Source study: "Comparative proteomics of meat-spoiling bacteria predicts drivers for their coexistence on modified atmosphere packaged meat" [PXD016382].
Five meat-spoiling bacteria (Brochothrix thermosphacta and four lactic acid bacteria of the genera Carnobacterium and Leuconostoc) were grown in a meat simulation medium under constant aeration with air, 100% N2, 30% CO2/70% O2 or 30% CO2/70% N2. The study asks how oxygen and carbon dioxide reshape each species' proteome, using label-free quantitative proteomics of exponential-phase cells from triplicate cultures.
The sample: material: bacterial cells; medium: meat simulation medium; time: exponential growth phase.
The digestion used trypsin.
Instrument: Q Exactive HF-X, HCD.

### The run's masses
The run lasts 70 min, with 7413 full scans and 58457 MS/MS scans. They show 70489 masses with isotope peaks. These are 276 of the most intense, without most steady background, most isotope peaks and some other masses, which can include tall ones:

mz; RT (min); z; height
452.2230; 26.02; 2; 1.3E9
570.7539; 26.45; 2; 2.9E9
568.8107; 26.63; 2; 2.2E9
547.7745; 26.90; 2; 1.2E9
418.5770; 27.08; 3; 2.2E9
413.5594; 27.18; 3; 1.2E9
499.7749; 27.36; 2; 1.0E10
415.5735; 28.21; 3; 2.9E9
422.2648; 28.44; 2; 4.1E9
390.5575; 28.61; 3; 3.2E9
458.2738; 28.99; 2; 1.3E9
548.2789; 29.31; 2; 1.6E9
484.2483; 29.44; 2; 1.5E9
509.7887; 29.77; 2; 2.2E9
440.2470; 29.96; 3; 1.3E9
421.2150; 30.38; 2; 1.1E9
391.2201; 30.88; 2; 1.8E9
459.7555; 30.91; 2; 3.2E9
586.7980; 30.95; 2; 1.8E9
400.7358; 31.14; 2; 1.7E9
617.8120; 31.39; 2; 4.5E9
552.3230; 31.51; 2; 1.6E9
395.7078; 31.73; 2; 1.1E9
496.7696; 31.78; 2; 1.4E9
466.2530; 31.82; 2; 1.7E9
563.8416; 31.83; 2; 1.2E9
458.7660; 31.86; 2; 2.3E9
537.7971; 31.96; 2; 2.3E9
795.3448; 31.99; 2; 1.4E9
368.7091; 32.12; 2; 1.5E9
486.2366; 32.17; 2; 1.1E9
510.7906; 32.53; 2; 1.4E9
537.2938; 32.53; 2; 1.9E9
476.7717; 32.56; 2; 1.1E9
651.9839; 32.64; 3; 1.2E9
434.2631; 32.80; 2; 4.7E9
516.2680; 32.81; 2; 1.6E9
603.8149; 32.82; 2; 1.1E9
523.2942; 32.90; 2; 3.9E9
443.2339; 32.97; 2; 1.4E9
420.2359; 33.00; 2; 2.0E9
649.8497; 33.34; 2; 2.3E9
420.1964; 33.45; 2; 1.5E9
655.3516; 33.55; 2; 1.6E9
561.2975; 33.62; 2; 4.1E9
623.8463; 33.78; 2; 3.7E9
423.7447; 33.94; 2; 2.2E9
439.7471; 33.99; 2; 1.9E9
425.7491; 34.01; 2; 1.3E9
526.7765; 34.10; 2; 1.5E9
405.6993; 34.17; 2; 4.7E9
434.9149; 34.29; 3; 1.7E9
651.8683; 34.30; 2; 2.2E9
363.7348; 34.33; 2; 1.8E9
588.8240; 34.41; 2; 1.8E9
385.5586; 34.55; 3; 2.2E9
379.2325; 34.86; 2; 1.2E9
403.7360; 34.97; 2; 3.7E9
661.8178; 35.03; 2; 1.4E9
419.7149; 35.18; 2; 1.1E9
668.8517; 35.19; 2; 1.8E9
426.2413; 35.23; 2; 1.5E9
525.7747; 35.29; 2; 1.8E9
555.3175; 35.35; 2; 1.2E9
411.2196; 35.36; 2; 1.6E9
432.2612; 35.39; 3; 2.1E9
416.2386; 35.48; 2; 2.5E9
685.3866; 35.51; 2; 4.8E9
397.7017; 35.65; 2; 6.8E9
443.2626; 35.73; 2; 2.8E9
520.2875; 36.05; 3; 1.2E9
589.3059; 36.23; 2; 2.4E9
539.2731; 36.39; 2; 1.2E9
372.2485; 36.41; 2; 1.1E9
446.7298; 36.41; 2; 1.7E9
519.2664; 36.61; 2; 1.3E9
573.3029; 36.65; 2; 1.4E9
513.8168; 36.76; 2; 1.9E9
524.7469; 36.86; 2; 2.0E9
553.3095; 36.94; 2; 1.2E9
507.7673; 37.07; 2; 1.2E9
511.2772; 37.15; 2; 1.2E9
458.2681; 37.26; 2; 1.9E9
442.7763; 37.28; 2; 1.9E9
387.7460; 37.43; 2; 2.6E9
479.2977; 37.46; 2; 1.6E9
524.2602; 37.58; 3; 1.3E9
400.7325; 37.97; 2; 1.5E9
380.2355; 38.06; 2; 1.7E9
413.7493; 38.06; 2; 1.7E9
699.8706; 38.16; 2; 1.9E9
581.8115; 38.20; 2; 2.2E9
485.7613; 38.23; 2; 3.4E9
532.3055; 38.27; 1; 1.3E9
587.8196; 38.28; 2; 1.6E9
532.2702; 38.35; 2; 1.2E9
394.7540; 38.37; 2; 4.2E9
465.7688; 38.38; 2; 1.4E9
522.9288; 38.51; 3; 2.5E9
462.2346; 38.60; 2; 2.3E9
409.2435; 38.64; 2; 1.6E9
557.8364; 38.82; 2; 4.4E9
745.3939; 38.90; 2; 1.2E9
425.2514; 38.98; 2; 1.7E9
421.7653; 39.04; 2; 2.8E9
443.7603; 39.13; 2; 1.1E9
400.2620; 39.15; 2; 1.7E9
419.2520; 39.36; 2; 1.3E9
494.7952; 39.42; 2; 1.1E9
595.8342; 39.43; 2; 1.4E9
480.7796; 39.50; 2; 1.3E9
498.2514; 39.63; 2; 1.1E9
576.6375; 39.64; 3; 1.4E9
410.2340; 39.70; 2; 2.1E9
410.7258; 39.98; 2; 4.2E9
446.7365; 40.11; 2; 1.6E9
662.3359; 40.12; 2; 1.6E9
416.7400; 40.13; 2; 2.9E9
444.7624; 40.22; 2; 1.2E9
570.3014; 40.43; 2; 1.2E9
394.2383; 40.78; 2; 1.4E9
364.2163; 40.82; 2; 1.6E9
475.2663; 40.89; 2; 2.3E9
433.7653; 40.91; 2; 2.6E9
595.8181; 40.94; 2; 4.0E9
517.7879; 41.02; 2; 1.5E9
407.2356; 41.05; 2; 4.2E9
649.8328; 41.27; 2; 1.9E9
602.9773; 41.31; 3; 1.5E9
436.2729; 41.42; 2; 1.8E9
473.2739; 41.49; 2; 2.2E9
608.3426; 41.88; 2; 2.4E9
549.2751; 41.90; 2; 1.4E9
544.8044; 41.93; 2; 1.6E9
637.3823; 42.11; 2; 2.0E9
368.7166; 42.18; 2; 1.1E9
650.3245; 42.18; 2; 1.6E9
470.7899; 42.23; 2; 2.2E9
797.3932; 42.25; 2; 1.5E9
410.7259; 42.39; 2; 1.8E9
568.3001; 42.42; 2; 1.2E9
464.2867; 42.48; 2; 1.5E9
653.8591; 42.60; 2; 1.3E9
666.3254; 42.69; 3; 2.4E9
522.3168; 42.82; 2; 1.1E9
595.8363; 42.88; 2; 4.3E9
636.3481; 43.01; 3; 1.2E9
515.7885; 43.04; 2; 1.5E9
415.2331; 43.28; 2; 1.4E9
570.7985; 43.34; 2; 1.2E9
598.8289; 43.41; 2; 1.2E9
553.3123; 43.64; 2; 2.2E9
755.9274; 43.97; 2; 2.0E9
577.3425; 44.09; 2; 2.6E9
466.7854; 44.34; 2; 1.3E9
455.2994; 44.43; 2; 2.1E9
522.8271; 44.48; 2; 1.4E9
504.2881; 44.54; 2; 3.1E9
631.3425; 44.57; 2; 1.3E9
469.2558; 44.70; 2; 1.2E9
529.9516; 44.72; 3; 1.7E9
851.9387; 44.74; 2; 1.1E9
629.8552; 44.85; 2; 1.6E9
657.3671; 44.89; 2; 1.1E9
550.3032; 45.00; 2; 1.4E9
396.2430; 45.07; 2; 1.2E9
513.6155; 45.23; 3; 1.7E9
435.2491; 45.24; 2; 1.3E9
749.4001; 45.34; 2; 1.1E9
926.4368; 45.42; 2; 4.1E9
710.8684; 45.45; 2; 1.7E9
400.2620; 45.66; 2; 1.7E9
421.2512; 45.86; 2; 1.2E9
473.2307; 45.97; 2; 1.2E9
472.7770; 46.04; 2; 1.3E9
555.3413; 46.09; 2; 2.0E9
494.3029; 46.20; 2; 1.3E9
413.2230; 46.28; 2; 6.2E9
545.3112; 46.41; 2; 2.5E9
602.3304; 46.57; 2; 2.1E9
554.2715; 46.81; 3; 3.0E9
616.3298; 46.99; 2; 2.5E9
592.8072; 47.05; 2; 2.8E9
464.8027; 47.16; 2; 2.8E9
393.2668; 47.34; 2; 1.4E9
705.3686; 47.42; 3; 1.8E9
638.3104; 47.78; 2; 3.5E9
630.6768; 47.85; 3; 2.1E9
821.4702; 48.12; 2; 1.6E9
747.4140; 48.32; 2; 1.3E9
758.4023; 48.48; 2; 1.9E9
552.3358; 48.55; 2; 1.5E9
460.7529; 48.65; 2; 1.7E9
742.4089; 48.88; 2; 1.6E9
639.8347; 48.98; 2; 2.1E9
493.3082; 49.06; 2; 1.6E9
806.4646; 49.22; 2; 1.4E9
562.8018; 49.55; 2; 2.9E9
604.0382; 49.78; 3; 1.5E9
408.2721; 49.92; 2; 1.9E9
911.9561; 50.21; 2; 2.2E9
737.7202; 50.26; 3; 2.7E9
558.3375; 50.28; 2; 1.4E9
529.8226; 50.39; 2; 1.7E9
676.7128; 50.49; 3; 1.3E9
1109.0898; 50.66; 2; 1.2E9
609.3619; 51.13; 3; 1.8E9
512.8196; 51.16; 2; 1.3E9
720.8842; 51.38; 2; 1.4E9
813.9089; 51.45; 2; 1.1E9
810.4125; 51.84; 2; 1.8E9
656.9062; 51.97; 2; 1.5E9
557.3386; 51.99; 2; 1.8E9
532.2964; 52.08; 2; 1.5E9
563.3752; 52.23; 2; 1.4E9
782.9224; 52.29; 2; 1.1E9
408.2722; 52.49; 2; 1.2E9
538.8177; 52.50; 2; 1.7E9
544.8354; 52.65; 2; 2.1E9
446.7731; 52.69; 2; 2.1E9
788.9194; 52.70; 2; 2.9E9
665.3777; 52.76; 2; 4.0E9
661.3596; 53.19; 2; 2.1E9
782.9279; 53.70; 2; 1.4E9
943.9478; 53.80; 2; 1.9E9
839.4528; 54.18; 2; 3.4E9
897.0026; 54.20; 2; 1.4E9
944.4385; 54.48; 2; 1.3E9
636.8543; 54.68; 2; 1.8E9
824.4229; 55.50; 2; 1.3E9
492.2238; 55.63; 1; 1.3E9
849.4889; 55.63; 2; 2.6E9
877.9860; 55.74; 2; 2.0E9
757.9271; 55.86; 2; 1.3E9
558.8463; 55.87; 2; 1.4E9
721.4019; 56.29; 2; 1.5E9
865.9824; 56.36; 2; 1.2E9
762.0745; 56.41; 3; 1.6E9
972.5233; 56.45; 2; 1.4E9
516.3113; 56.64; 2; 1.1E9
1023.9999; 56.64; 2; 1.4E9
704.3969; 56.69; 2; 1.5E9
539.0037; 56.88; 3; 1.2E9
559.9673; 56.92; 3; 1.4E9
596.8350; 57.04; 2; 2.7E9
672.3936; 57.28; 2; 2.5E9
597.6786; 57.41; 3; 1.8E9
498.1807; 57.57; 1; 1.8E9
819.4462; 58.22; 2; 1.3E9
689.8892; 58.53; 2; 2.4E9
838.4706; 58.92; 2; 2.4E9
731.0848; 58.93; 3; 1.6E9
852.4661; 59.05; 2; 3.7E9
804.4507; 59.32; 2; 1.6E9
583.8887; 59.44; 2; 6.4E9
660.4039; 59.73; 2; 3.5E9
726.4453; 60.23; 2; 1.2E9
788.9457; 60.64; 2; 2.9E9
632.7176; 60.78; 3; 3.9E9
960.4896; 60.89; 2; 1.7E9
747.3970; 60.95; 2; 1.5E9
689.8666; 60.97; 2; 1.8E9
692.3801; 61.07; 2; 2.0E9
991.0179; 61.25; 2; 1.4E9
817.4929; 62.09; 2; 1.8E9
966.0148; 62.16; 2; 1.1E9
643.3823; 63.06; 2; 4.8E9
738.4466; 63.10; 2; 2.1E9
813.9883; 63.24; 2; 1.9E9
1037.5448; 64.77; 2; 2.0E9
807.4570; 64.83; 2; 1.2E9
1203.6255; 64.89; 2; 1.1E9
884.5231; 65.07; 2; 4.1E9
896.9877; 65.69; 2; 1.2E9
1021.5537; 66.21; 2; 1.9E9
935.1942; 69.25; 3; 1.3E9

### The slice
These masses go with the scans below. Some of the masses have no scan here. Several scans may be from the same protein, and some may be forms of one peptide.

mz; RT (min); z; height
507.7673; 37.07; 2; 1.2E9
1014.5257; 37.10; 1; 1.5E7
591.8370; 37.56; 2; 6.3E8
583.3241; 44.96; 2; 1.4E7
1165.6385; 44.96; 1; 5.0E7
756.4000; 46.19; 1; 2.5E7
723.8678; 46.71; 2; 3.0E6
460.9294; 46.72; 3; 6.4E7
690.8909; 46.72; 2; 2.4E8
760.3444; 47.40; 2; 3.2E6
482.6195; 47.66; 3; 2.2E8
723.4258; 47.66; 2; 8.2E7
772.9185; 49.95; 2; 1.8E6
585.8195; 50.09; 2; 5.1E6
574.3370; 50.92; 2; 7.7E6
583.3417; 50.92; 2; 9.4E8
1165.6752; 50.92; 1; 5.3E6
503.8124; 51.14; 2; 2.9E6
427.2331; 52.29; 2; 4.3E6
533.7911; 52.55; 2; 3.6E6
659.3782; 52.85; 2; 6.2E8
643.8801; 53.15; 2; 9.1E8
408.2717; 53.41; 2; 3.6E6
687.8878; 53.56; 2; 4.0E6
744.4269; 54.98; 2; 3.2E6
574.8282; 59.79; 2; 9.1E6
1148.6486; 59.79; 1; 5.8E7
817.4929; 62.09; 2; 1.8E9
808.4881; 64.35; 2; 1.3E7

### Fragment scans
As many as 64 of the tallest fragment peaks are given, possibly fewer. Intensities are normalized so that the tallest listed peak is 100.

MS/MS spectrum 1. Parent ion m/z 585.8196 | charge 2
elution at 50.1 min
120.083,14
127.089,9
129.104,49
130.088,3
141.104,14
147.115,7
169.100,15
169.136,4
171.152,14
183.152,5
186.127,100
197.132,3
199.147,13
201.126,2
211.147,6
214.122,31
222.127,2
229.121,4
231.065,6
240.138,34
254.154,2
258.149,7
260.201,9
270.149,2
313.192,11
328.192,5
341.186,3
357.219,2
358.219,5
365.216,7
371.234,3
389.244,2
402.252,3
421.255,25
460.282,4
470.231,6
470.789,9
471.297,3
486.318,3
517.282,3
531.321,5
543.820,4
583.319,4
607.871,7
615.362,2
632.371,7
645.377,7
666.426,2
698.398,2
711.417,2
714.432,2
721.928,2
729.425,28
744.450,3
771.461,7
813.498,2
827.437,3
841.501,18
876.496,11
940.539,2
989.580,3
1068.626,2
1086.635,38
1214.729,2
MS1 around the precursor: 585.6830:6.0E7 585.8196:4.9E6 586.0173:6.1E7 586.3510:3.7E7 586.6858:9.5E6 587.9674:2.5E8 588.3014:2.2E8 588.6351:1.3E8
Labelled peaks: b2 231.07, y3 402.25, y7^2+ 421.26, y8^2+ 470.79, y4 517.28, y5 645.38, y6 744.45, y7 841.50
Shortlist:
1. DDVPVKDINR - 90%
Protein: ATP synthase subunit alpha (atpA, A0A1D2K0N9)

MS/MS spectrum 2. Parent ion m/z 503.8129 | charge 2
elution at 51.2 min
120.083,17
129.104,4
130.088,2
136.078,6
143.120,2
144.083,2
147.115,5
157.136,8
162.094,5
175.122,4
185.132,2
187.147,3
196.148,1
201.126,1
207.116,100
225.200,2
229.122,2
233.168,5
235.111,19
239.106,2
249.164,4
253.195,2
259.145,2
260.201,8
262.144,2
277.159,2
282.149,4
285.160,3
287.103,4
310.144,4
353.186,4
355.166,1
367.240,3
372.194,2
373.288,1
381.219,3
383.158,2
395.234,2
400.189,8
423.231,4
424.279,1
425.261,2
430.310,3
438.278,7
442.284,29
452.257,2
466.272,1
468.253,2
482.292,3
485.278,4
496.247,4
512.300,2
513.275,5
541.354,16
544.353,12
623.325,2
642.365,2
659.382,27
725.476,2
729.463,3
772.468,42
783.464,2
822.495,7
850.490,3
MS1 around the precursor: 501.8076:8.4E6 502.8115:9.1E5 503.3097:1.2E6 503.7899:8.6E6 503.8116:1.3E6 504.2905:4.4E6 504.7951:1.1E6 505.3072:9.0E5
Labelled peaks: a2 157.14, y1 175.12, b2 185.13, b3 282.15, b4 353.19, y4-NH3 425.26, a5 438.28, y4 442.28, b5 466.27, y5 541.35, y7 725.48, y8 822.50
Shortlist:
1. AID[Dehydrated]ALVPIGR - 90%
Protein: ATP synthase subunit alpha (atpA, A0A1D2K0N9)

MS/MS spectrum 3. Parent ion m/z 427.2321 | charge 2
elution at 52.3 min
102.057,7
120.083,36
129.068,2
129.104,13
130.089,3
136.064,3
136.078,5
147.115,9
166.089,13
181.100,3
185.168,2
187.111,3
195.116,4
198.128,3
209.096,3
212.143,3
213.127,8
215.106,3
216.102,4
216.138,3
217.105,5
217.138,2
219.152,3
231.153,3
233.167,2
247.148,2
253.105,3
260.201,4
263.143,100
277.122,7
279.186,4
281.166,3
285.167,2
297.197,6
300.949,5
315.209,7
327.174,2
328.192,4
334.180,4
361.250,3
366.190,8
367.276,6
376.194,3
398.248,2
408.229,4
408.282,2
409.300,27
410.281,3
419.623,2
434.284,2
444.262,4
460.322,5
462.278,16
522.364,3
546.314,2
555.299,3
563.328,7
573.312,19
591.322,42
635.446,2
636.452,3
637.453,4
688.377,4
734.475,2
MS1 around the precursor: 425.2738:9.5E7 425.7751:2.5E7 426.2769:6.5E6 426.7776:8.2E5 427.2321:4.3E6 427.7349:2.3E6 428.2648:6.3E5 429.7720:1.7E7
Labelled peaks: imm(E) 102.06, imm(F) 120.08, y1 166.09, internal SV 187.11, b2-H2O 198.13, b2 216.14, internal VF-CO 219.15, internal VF 247.15, y2 263.14, internal FE 277.12, b3-H2O 297.20, b3 315.21, internal SVF 334.18, internal VFE 376.19, a4 434.28, b4-H2O 444.26, b4 462.28, a5 563.33, b5-H2O 573.31, b5 591.32, b6 688.38
Shortlist:
1. KSVFEPF - 95%
Protein: ATP synthase subunit alpha (atpA, A0A1D2K0N9)

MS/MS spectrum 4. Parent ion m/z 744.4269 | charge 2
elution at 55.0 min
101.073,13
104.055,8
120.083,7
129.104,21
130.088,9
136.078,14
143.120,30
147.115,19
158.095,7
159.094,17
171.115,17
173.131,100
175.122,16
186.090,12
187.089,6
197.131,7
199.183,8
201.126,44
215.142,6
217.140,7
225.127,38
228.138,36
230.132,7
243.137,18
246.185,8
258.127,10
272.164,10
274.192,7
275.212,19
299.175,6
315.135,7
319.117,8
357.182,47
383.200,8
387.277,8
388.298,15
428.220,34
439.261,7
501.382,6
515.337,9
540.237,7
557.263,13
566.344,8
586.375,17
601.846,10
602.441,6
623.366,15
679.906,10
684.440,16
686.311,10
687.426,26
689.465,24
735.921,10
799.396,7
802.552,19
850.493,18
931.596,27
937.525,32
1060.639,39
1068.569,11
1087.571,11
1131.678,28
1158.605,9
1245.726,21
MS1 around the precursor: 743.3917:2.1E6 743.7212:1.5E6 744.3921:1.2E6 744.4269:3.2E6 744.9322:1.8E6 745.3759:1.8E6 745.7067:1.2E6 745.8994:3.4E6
Labelled peaks: y1-H2O 129.10, y1-NH3 130.09, y1 147.12, internal NA-CO 158.10, internal IS-CO 173.13, internal NA 186.09, internal IS 201.13, a2 215.14, b2-H2O 225.13, internal IN 228.14, b2 243.14, y2 275.21, internal INA 299.18, internal NAE 315.14, b3 357.18, y3 388.30, b4 428.22, y4 501.38, b5-NH3 540.24, b5 557.26, y10^2+ 566.34, y11^2+ 623.37, y12^2+ 679.91, b6 686.31, y6 689.47, prec-NH3^2+ 735.92, b7 799.40, y7 802.55, y8 931.60, y9 1060.64, y10 1131.68, y11 1245.73
Shortlist:
1. [Acetyl]-SINAEEISTIIKK - 90%
Protein: ATP synthase subunit alpha (atpA, A0A1D2K0N9)

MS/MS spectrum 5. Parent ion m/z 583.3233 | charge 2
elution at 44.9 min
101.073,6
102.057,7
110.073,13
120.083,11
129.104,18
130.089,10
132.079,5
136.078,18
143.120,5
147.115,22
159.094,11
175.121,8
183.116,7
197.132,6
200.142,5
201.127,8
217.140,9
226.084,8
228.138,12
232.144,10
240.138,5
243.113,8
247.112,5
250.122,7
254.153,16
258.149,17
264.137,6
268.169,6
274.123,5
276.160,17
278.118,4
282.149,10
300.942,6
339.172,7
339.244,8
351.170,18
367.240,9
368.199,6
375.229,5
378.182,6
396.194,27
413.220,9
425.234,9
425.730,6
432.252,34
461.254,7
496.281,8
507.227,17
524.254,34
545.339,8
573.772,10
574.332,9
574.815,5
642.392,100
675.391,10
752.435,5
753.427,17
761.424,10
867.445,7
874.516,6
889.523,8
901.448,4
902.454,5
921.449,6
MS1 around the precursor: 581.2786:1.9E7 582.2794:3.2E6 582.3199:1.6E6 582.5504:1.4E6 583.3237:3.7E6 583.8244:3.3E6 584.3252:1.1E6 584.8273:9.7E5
Labelled peaks: imm(Q) 101.07, imm(E) 102.06, y1-H2O 129.10, y1-NH3 130.09, y1 147.12, internal LN-CO 200.14, internal LN 228.14, internal NQ 243.11, a3 254.15, y2-H2O 258.15, b3-H2O 264.14, internal PLG 268.17, y2 276.16, b3 282.15, internal PLGV 367.24, a4 368.20, y3 375.23, b4-H2O 378.18, b4 396.19, internal GLNQ 413.22, y4 432.25, internal PLGVE 496.28, b5-NH3 507.23, b5 524.25, y5 545.34, prec-NH3^2+ 574.82, y6 642.39, y7-H2O 752.44, y7-NH3 753.43
Shortlist:
1. [Gln->pyro-Glu]-QGLNQPLGVEK - 99%
Protein: ATP synthase subunit alpha (atpA, A0A1D2K0N9)

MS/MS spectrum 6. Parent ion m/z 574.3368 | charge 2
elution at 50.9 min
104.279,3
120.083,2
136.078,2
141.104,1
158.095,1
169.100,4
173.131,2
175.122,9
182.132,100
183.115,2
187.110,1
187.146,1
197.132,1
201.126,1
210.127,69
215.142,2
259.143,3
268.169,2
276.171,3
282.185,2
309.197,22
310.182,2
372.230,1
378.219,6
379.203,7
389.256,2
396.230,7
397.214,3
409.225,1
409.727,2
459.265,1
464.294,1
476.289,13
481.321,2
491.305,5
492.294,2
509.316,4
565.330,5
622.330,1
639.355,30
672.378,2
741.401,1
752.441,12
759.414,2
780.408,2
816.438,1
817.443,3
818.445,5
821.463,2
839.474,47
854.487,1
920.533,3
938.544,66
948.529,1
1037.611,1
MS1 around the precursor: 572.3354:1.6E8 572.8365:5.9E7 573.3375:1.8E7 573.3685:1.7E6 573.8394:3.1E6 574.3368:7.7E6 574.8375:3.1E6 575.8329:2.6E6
Labelled peaks: no assignments
Shortlist: no reliable match

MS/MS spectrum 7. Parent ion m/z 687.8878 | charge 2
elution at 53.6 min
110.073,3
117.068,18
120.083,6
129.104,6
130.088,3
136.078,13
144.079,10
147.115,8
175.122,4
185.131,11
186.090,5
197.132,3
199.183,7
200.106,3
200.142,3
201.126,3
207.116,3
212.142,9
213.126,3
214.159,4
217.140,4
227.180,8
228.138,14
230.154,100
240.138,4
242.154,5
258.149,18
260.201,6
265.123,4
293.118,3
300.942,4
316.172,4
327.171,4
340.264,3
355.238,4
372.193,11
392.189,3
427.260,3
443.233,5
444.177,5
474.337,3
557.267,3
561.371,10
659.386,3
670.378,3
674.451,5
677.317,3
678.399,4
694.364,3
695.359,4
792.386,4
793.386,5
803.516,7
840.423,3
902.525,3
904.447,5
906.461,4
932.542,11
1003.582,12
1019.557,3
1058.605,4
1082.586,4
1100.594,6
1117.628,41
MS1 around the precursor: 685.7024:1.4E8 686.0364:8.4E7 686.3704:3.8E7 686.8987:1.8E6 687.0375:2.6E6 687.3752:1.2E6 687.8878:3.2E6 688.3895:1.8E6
Labelled peaks: a1 117.07, y1-H2O 129.10, y1-NH3 130.09, y1 147.12, internal NA 186.09, internal II-CO 199.18, internal IN-CO 200.14, internal IS 201.13, internal II 227.18, internal IN 228.14, a2 230.15, b2-H2O 240.14, b2 258.15, y2 260.20, b3 372.19, b4 443.23, internal NAEE 444.18, y4 474.34, y5 561.37, y6 674.45, y8 932.54, y9 1003.58, y10-NH3 1100.59, y10 1117.63
Shortlist:
1. [Carbamidomethyl]-SINAEEISTIIK - 65%
Protein: ATP synthase subunit alpha (atpA, A0A1D2K0N9), if the peptide is right

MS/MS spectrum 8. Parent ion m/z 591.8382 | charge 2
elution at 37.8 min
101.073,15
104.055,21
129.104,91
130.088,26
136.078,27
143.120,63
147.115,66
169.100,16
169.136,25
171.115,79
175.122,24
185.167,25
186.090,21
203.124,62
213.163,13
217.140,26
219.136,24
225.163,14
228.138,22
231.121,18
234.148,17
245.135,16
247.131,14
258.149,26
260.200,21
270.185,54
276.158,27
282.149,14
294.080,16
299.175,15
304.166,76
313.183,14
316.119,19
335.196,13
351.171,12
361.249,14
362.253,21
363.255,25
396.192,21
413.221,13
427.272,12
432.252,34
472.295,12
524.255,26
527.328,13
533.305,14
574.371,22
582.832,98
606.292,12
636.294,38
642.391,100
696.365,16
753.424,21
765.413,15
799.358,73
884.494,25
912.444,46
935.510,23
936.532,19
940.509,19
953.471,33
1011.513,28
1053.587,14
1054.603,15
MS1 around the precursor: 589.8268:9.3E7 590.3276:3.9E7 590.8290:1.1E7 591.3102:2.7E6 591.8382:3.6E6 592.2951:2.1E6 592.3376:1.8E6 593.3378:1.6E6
Relative to scan 5, the neutral mass is about 17.03 Da heavier. Recurring here: scan 5's y1, y2, y4 and y6. Shifted by that mass: scan 5's b3 to 299.18, b4 to 413.22.
Labelled peaks: a1 101.07, y1-H2O 129.10, y1-NH3 130.09, y1 147.12, b2 186.09, y2-H2O 258.15, y2 276.16, b3-NH3 282.15, b3 299.18, y6-NH3^2+ 313.18, b4-NH3 396.19, b4 413.22, y4 432.25, b5-NH3 524.26, y5-H2O 527.33, prec-H2O^2+ 582.83, y6 642.39, y7-NH3 753.42, y8 884.49, y10 1054.60
Shortlist:
1. QGLNQPLGVEK - 99%
Protein: ATP synthase subunit alpha (atpA, A0A1D2K0N9)
Further peaks fit a co-eluting peptide: AVVLYGDESTK (2+, m/z 591.32): b2 171.12, b3 270.19, y3 335.20, y6 636.29, y7 799.36, y8 912.44, y9 1011.51

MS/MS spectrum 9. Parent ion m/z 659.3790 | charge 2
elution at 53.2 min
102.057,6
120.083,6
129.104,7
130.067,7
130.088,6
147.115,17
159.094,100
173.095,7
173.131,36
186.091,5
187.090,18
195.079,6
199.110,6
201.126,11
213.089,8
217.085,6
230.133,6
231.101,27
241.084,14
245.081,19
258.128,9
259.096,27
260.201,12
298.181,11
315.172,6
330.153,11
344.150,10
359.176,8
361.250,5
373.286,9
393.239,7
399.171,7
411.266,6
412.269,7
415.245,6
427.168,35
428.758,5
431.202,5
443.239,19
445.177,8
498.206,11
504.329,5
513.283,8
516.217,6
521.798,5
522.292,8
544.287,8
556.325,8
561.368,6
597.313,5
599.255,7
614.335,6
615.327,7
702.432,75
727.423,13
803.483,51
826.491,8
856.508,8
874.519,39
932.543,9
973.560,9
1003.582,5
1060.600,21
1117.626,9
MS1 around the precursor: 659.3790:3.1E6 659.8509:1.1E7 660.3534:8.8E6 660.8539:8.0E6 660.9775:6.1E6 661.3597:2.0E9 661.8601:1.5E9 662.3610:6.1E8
Labelled peaks: imm(E) 102.06, y1-H2O 129.10, y1-NH3 130.09, y1 147.12, a2 173.13, b2 201.13, y2 260.20, b3 315.17, y3 373.29, y5 561.37, y8 932.54, y9 1003.58, y10 1117.63
Shortlist:
1. SINAEEISTIIK - 99%
Protein: ATP synthase subunit alpha (atpA, A0A1D2K0N9)
Further peaks fit a co-eluting peptide: EEWATPTMIIK (2+, m/z 659.85): b2 259.10, b3 445.18, y4 504.33, b4 516.22, y6 702.43, y7 803.48, y8 874.52, y9 1060.60

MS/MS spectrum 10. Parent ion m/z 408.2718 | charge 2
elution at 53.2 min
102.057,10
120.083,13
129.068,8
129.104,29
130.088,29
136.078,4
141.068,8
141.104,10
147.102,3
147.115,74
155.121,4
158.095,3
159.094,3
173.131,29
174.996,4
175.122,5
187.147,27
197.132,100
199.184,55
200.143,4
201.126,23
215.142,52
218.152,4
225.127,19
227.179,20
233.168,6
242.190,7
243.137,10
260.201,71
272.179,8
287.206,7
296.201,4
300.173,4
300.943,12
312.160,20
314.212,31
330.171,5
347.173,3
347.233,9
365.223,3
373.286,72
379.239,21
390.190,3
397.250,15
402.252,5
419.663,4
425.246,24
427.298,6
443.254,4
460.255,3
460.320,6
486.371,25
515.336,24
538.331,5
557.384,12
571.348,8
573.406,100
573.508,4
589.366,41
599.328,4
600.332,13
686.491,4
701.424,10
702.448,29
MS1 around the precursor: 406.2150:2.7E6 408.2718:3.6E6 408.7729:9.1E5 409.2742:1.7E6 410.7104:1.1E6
Labelled peaks: a1 102.06, y1-H2O 129.10, y1-NH3 130.09, y1 147.12, internal LS-CO 173.13, internal LL-CO 199.18, internal LS 201.13, a2 215.14, b2-H2O 225.13, internal LL 227.18, y2-H2O 242.19, b2 243.14, y2 260.20, y5^2+ 287.21, internal LSL-H2O 296.20, b3-H2O 312.16, internal LSL 314.21, b3 330.17, y3 373.29, b4-H2O 425.25, internal LSLL 427.30, b4 443.25, y4 486.37, b5-H2O 538.33, y5 573.41, y6 686.49
Shortlist:
1. ELSLLLK - 99%
Protein: ATP synthase subunit alpha (atpA, A0A1D2K0N9)

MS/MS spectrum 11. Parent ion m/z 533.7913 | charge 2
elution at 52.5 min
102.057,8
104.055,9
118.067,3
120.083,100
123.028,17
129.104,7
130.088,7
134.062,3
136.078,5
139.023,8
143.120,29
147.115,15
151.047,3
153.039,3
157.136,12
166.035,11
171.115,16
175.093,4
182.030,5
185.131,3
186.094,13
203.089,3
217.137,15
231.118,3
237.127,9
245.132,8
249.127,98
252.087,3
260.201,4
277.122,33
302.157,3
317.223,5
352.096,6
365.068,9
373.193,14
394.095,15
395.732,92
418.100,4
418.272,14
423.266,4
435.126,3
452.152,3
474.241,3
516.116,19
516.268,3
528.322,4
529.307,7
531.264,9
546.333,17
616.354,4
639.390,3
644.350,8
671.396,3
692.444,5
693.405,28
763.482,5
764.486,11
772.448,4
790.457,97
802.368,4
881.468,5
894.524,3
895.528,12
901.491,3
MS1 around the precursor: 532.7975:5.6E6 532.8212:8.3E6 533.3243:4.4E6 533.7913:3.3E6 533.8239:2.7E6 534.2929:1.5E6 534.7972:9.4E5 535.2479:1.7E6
Labelled peaks: imm(E) 102.06, imm(F) 120.08, y1-H2O 129.10, y1-NH3 130.09, internal GI-CO 143.12, y1 147.12, internal GI 171.12, internal PF-CO 217.14, internal PF 245.13, a2 249.13, y2 260.20, b2 277.12, y3 317.22, internal PFQ 373.19, y7^2+ 395.73, y4 418.27, internal PFQT 474.24, y5-H2O 528.32, y5-NH3 529.31, internal PFQTG 531.26, y5 546.33, internal PFQTGI 644.35, y6 693.41, y7-H2O 772.45, y7 790.46, y8-H2O 901.49
Shortlist:
1. FEPFQTGIK - 99%
Protein: ATP synthase subunit alpha (atpA, A0A1D2K0N9)

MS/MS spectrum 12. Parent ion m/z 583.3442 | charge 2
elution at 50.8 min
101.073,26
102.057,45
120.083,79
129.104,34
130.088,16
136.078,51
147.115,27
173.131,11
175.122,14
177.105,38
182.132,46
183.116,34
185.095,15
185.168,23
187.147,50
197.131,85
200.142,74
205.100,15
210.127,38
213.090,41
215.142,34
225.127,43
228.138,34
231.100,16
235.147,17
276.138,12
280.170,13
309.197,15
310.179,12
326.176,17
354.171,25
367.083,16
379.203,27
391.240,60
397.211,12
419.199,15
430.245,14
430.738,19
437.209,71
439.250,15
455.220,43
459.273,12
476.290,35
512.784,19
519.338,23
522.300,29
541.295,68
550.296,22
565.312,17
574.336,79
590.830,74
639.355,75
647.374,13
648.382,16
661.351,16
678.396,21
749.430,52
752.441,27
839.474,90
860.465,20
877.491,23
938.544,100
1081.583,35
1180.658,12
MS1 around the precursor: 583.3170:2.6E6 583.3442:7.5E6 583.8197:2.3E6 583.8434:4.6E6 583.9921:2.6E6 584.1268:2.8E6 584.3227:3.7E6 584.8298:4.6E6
Labelled peaks: a1 101.07, imm(Y) 136.08, y1 175.12, a2 200.14, b2-H2O 210.13, b2 228.14, b3-H2O 309.20, b3-NH3 310.18, b4-NH3 397.21, y4 476.29, prec-H2O^2+ 574.34, y5 639.36, y6 752.44, y7 839.47, y8 938.54
Shortlist:
1. QVVSLYSLTR - 99%
Protein: ATP synthase subunit alpha (atpA, A0A1D2K0N9)

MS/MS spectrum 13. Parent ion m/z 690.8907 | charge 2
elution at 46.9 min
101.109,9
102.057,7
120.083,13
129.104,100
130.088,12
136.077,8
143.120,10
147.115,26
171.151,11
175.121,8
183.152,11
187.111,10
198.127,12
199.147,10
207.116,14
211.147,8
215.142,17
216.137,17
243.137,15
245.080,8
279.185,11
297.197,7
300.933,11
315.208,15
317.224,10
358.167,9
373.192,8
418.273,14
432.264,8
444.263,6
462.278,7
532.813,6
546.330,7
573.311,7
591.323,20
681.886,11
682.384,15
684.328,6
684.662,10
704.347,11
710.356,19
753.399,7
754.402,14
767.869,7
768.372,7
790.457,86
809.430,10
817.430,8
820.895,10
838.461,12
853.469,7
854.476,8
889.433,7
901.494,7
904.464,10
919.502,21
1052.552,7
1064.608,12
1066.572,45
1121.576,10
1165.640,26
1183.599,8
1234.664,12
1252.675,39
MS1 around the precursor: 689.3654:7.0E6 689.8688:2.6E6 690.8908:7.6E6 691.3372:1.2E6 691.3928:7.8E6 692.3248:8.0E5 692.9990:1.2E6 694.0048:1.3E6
Against scan 11, this peptide measures about 314.20 Da heavier. Shared peaks include that scan's y1, y3, y4, y5 and y7. Moved by the same mass: that scan's b2 to 591.32 (b5 here).
Labelled peaks: a1 101.11, imm(E) 102.06, imm(F) 120.08, y1-H2O 129.10, y1-NH3 130.09, y1 147.12, internal SV 187.11, b2-H2O 198.13, b2 216.14, b3-H2O 297.20, b3 315.21, y3 317.22, internal PFQ 373.19, y4 418.27, b4-H2O 444.26, b4 462.28, y5 546.33, b5-H2O 573.31, b5 591.32, prec-H2O^2+ 681.89, prec-H2O^2+ 13C 682.38, y7 790.46, b7-H2O 817.43, y8-H2O 901.49, y8 919.50, y9 1066.57, b10 1121.58, y10 1165.64, b11 1234.66, y11 1252.68
Shortlist:
1. KSVFEPFQTGIK - 99%
Protein: ATP synthase subunit alpha (atpA, A0A1D2K0N9)

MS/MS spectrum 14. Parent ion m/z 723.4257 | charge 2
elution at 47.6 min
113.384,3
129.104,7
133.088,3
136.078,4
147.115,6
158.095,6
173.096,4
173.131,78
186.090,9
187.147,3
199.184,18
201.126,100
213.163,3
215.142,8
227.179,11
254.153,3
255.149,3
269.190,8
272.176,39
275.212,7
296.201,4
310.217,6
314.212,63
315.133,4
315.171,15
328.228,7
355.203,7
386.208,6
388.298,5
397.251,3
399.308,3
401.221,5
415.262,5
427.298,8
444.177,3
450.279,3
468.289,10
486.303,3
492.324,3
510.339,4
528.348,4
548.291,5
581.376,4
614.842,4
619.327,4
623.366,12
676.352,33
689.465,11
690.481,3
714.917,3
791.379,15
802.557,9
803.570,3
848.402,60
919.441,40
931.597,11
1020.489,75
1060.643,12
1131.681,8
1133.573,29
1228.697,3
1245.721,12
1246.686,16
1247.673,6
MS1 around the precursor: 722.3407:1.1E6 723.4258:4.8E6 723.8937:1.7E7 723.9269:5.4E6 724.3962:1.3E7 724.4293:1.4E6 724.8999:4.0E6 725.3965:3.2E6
Compared with scan 4, the neutral mass is about 42.00 Da lighter. The peaks in common include scan 4's y3, y6, y7, y8, y9, y10, y11 and y11^2+. Moved by the same mass: that scan's b3 to 315.17, b4 to 386.21.
Labelled peaks: y1-H2O 129.10, y1 147.12, a2 173.13, b2 201.13, y2 275.21, internal TII-H2O 310.22, internal NAE 315.13, b3 315.17, internal TII 328.23, b4 386.21, y3 388.30, internal ISTI 415.26, internal NAEE 444.18, y11^2+ 623.37, y6 689.47, prec-NH3^2+ 714.92, y7 802.56, y8 931.60, y9 1060.64, y10 1131.68, y11-NH3 1228.70, y11 1245.72
Shortlist:
1. SINAEEISTIIKK - 99%
Protein: ATP synthase subunit alpha (atpA, A0A1D2K0N9)

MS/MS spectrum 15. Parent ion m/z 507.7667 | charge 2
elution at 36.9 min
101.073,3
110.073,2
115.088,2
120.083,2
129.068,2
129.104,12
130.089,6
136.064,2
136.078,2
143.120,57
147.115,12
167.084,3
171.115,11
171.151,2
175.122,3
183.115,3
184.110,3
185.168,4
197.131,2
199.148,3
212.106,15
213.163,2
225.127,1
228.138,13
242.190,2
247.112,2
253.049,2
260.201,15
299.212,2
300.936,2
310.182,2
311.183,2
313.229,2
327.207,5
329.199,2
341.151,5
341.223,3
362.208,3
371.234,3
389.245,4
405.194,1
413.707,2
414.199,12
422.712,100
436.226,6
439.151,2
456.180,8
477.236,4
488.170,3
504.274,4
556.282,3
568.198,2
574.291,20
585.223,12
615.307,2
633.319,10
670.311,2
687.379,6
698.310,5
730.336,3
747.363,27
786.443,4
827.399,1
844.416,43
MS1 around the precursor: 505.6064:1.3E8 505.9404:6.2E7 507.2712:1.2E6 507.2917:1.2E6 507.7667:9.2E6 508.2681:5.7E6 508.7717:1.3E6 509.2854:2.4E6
Labelled peaks: y1-H2O 129.10, y1-NH3 130.09, a2 143.12, y1 147.12, b2 171.12, internal PN-CO 184.11, internal PN 212.11, y2-H2O 242.19, y2 260.20, internal PNE 341.15, y3-H2O 371.23, y3 389.25, y7-H2O^2+ 413.71, y7-NH3^2+ 414.20, y7^2+ 422.71, internal PNED 456.18, internal NEDE 488.17, y4 504.27, internal PNEDE 585.22, y5-H2O 615.31, y5 633.32, internal PNEDEL 698.31, y6-NH3 730.34, y6 747.36, y7 844.42
Shortlist:
1. GLPNEDELK - 99%
Protein: ATP synthase subunit alpha (atpA, A0A1D2K0N9)

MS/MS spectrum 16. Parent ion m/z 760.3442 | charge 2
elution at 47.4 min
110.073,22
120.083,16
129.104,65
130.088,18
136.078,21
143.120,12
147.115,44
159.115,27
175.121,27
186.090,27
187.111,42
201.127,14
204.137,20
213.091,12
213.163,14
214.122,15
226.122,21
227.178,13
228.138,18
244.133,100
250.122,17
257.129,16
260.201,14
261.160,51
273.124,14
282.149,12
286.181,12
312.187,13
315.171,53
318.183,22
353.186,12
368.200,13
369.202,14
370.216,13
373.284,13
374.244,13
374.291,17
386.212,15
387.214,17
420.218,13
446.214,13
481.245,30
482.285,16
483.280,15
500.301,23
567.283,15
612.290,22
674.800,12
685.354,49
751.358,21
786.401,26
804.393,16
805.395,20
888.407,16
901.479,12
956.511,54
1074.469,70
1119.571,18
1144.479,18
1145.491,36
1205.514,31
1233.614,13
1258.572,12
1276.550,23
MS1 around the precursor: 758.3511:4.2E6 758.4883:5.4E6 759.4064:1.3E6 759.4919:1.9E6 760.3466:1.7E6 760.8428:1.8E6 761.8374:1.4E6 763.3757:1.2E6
Labelled peaks: imm(F) 120.08, y1-H2O 129.10, y1-NH3 130.09, imm(Y) 136.08, y1 147.12, y2-NH3 187.11, y2 204.14, b3-H2O 226.12, internal GVA 228.14, b3 244.13, b4 315.17, y3 318.18, b5 446.21, y4 481.25, y5 612.29, y7 888.41, y9 1074.47, y10 1205.51, y11 1276.55
Shortlist:
1. SGVAMGEEFMYNGK - 99%
Protein: ATP synthase subunit alpha (atpA, A0A1D2K0N9)

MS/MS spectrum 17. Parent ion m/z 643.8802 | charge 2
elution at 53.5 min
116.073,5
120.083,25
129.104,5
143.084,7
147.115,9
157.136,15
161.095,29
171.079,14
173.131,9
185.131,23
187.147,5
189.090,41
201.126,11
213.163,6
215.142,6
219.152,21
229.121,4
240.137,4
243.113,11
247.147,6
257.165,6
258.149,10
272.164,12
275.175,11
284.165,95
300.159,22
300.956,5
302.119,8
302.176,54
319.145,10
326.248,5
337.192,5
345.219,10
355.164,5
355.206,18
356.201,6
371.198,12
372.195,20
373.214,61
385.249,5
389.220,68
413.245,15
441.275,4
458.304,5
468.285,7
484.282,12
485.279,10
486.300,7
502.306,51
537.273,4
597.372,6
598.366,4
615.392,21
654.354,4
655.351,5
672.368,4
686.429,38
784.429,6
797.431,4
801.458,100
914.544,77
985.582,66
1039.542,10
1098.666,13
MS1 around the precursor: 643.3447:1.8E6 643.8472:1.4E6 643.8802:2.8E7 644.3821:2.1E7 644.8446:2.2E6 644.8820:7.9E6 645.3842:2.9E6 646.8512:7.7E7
Labelled peaks: y1-H2O 129.10, y1 147.12, internal LA-CO 157.14, a2 161.10, b2-H2O 171.08, internal SL-CO 173.13, internal LA 185.13, b2 189.09, internal SL 201.13, internal ID 229.12, internal NQ 243.11, y2-H2O 257.17, y2-NH3 258.15, internal SLA 272.16, y2 275.18, b3-H2O 284.17, internal AID 300.16, b3 302.18, a4 345.22, b4-H2O 355.21, internal INQ 356.20, internal AIDA 371.20, y3-NH3 372.20, b4 373.21, internal SLAI 385.25, y3 389.22, internal LAID 413.25, a5 458.30, b5-H2O 468.29, y4-NH3 485.28, b5 486.30, y4 502.31, y5-NH3 598.37, y5 615.39, b7-H2O 654.35, b7 672.37, y6 686.43, y7-NH3 784.43, y7 801.46, y8 914.54, y9 985.58, y10 1098.67
Shortlist:
1. TSLAIDAIINQK - 99%
Protein: ATP synthase subunit alpha (atpA, A0A1D2K0N9)

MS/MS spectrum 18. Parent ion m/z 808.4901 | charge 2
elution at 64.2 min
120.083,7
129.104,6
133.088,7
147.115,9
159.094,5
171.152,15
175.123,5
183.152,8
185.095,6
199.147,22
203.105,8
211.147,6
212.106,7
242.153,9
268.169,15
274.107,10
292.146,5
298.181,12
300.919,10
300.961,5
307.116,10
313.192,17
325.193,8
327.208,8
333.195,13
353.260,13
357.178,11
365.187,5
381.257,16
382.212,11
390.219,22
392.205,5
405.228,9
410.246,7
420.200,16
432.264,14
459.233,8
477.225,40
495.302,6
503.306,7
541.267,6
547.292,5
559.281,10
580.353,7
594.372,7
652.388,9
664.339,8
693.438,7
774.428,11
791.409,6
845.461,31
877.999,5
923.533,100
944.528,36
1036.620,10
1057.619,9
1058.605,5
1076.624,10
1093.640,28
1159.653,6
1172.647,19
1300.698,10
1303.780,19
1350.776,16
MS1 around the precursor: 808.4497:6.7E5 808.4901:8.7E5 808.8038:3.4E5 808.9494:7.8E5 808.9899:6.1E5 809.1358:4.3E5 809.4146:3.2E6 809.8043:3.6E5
Labelled peaks: y1-H2O 129.10, y1 147.12, a2 171.15, b2 199.15, internal PLG 268.17, b3 313.19, internal NPL 325.19, internal PID[Dehydrated]G 365.19, internal PLGI 381.26, internal NPLG 382.21, y8-NH3^2+ 405.23, b4 410.25, b6 580.35, y13^2+ 652.39, b7 693.44, y9 923.53, y10 1036.62, b11 1057.62, y11-NH3 1076.62, y11 1093.64, y13 1303.78
Shortlist:
1. VVNPLGIPID[Dehydrated]GLGEIK - 55%
2. VVNPLGIPIDGLGE[Dehydrated]IK - 25%
Localization is not certain.
Protein: ATP synthase subunit alpha (atpA, A0A1D2K0N9)

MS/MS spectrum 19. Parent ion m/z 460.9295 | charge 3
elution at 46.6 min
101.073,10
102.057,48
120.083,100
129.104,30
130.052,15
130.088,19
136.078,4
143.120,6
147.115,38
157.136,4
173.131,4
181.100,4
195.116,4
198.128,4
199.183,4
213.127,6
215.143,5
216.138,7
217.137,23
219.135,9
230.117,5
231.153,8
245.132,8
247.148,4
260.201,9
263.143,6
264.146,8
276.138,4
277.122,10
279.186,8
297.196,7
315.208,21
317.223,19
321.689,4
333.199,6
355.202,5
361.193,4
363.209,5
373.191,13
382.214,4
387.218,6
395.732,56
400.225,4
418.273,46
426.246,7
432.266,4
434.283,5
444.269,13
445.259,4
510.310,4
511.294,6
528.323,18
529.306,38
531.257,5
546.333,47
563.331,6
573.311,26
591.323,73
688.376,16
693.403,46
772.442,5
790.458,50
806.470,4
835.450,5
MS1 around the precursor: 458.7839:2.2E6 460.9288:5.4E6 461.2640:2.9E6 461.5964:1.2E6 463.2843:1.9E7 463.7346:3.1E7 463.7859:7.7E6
Same neutral mass as scan 13, at another charge and at about the same time. Recurring here: scan 13's b2, b3, b5, y1, y3, y4, y5 and y7.
Labelled peaks: imm(Q) 101.07, imm(E) 102.06, imm(F) 120.08, y1-H2O 129.10, y1-NH3 130.09, y1 147.12, b2-H2O 198.13, b2 216.14, internal PF-CO 217.14, internal QT 230.12, internal PF 245.13, internal VF 247.15, y2 260.20, internal FQ 276.14, internal FE 277.12, b3-H2O 297.20, b3 315.21, y3 317.22, internal PFQ 373.19, y7-NH3^2+ 387.22, y7^2+ 395.73, internal QTGI 400.23, y4 418.27, b4-H2O 444.27, y5-H2O 528.32, y5-NH3 529.31, y5 546.33, a5 563.33, b5-H2O 573.31, b5 591.32, b6 688.38, y6 693.40, y7-H2O 772.44, y7 790.46, b7 835.45
Shortlist:
1. KSVFEPFQTGIK - 99%
Protein: ATP synthase subunit alpha (atpA, A0A1D2K0N9)

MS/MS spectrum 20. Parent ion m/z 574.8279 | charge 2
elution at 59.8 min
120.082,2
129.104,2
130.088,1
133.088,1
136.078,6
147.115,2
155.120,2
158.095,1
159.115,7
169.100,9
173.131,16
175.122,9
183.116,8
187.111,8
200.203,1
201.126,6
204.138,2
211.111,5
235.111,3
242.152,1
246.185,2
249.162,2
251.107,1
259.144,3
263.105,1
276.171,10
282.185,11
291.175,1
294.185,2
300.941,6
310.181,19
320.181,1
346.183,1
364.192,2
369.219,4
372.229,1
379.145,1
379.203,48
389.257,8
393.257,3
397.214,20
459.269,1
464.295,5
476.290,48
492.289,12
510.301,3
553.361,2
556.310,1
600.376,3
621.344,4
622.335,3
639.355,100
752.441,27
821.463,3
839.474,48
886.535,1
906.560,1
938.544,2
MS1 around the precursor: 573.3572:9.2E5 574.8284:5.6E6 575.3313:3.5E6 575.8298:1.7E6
Compared with scan 12, this peptide measures about 17.03 Da lighter. The peaks in common include that scan's y1, y4, y5, y6, y7 and y8. Shifted by that mass: scan 12's b2 to 211.11.
Labelled peaks: imm(Y) 136.08, y1-NH3 158.10, internal VS-CO 159.12, internal VS-H2O 169.10, internal SL-CO 173.13, y1 175.12, a2 183.12, internal VS 187.11, internal SL 201.13, b2 211.11, internal YS 251.11, y2-NH3 259.14, y2 276.17, a3 282.19, b3 310.18, y5^2+ 320.18, internal SLY-H2O 346.18, internal SLY 364.19, a4 369.22, y3-NH3 372.23, b4-H2O 379.20, y3 389.26, b4 397.21, y4 476.29, b5-H2O 492.29, b5 510.30, y5-H2O 621.34, y5-NH3 622.34, y5 639.36, y6 752.44, y7-H2O 821.46, y7 839.47, y8 938.54
Shortlist:
1. [Gln->pyro-Glu]-QVVSLYSLTR - 99%
Protein: ATP synthase subunit alpha (atpA, A0A1D2K0N9)

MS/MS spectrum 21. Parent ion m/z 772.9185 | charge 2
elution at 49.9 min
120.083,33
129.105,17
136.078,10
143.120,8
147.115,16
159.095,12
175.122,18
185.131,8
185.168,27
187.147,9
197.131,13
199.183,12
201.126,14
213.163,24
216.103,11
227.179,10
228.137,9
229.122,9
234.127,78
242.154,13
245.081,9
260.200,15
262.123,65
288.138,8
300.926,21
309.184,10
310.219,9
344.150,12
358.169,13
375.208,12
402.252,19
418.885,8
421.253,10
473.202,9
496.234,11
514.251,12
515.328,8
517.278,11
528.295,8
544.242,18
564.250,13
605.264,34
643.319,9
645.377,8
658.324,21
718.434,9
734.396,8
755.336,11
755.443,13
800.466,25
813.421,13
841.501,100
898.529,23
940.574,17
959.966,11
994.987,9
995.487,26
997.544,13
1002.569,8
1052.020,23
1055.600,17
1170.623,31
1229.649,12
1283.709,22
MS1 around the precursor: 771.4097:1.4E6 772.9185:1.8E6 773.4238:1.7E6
Compared with scan 1, the neutral mass is about 374.20 Da heavier. Recurring here: scan 1's y3, y4, y5, y7 and y7^2+. Moved by the same mass: scan 1's b2 to 605.26 (b5 here).
Labelled peaks: imm(F) 120.08, y1 175.12, internal VP 197.13, internal LD-CO 201.13, internal IN 228.14, internal LD 229.12, a2 234.13, b2 262.12, internal LDD 344.15, b3 375.21, y3 402.25, y7^2+ 421.25, y4 517.28, y9^2+ 528.30, b5 605.26, y5 645.38, y7 841.50, y8 940.57, y9 1055.60, y10 1170.62, y11 1283.71
Shortlist:
1. [Carbamidomethyl]-GFLDDVPVKDINR - 70%
Protein: ATP synthase subunit alpha (atpA, A0A1D2K0N9), if the peptide is right

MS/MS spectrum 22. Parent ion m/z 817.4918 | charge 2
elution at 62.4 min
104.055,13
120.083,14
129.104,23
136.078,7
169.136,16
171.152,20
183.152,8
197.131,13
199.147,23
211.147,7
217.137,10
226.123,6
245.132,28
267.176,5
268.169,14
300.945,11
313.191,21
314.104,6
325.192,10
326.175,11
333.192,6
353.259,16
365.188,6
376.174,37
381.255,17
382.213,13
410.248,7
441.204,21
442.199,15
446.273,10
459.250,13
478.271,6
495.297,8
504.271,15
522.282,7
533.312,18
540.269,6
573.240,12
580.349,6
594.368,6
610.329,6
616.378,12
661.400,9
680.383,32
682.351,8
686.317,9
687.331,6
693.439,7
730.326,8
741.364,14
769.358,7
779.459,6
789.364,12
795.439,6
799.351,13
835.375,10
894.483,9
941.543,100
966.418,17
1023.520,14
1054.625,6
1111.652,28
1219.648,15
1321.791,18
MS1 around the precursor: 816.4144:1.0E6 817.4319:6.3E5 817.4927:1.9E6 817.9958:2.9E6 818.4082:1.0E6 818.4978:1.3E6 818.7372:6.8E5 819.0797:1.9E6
Labelled peaks: y1-H2O 129.10, a2 171.15, b2 199.15, internal PLG 268.17, b3 313.19, internal NPL 325.19, internal PID 326.18, internal PLGI 381.26, internal NPLG 382.21, b4 410.25, b6 580.35, y6 616.38, y13^2+ 661.40, b7 693.44, y9 941.54, y10 1054.63, y11 1111.65, y13 1321.79
Shortlist:
1. VVNPLGIPIDGLGEIK - 90%
Protein: ATP synthase subunit alpha (atpA, A0A1D2K0N9)

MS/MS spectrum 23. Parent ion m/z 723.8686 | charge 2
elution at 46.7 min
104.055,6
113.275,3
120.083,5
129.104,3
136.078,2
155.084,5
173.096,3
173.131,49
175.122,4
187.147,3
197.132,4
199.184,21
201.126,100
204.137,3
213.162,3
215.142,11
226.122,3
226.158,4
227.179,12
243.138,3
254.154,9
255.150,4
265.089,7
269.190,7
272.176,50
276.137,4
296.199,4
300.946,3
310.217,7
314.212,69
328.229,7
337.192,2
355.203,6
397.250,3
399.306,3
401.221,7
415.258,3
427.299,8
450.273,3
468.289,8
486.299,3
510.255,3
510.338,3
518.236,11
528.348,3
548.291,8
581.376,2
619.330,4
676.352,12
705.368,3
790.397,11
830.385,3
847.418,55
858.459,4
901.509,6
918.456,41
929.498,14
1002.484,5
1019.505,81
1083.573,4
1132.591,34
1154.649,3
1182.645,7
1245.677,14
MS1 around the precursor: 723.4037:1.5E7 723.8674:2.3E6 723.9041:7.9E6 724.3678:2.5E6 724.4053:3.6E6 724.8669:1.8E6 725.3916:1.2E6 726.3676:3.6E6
Labelled peaks: imm(M) 104.06, imm(F) 120.08, y2 265.09, y5 518.24, b7 858.46, b8 929.50, b10 1083.57, a11 1154.65, b11 1182.65
Shortlist:
1. TRPVEFQAPGVMD - 50%
Protein: ATP synthase subunit alpha (atpA, A0A1D2K0N9), if the peptide is right

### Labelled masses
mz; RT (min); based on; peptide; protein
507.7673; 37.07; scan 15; GLPNEDELK; atpA
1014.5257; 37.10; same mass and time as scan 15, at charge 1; GLPNEDELK; atpA
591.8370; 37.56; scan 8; QGLNQPLGVEK; atpA
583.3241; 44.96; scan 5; [Gln->pyro-Glu]-QGLNQPLGVEK; atpA
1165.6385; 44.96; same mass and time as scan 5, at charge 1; [Gln->pyro-Glu]-QGLNQPLGVEK; atpA
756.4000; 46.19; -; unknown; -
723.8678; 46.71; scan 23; TRPVEFQAPGVMD (uncertain); atpA, if the peptide is right
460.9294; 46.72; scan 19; KSVFEPFQTGIK; atpA
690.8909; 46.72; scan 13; KSVFEPFQTGIK; atpA
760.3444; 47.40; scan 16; SGVAMGEEFMYNGK; atpA
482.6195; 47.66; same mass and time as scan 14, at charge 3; SINAEEISTIIKK; atpA
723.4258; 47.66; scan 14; SINAEEISTIIKK; atpA
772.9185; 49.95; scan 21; [Carbamidomethyl]-GFLDDVPVKDINR (uncertain); atpA, if the peptide is right
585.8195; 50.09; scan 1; DDVPVKDINR; atpA
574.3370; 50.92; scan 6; unknown; -
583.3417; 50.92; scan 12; QVVSLYSLTR; atpA
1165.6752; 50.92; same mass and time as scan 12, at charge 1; QVVSLYSLTR; atpA
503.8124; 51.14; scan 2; AID[Dehydrated]ALVPIGR; atpA
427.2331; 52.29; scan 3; KSVFEPF; atpA
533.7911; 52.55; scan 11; FEPFQTGIK; atpA
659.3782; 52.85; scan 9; SINAEEISTIIK; atpA
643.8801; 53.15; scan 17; TSLAIDAIINQK; atpA
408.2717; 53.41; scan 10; ELSLLLK; atpA
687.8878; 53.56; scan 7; [Carbamidomethyl]-SINAEEISTIIK (uncertain); atpA, if the peptide is right
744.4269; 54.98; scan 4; [Acetyl]-SINAEEISTIIKK; atpA
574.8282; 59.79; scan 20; [Gln->pyro-Glu]-QVVSLYSLTR; atpA
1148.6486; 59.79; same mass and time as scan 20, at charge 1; [Gln->pyro-Glu]-QVVSLYSLTR; atpA
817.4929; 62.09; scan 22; VVNPLGIPIDGLGEIK; atpA
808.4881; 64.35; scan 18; VVNPLGIPID[Dehydrated]GLGEIK (site uncertain); atpA

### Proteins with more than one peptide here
- Scans 1, 2, 3, 4, 5, 8, 9, 10, 11, 12, 13, 14, 15, 16, 17, 18, 19, 20 and 22: 14 peptides of ATP synthase subunit alpha (atpA, A0A1D2K0N9). These scans cover residues 2-14, 107-122, 140-161, 176-187, 241-254, 272-278, 422-442, 446-455 and 480-488 of its 503 residues. Scans 7, 21 and 23 may belong here too.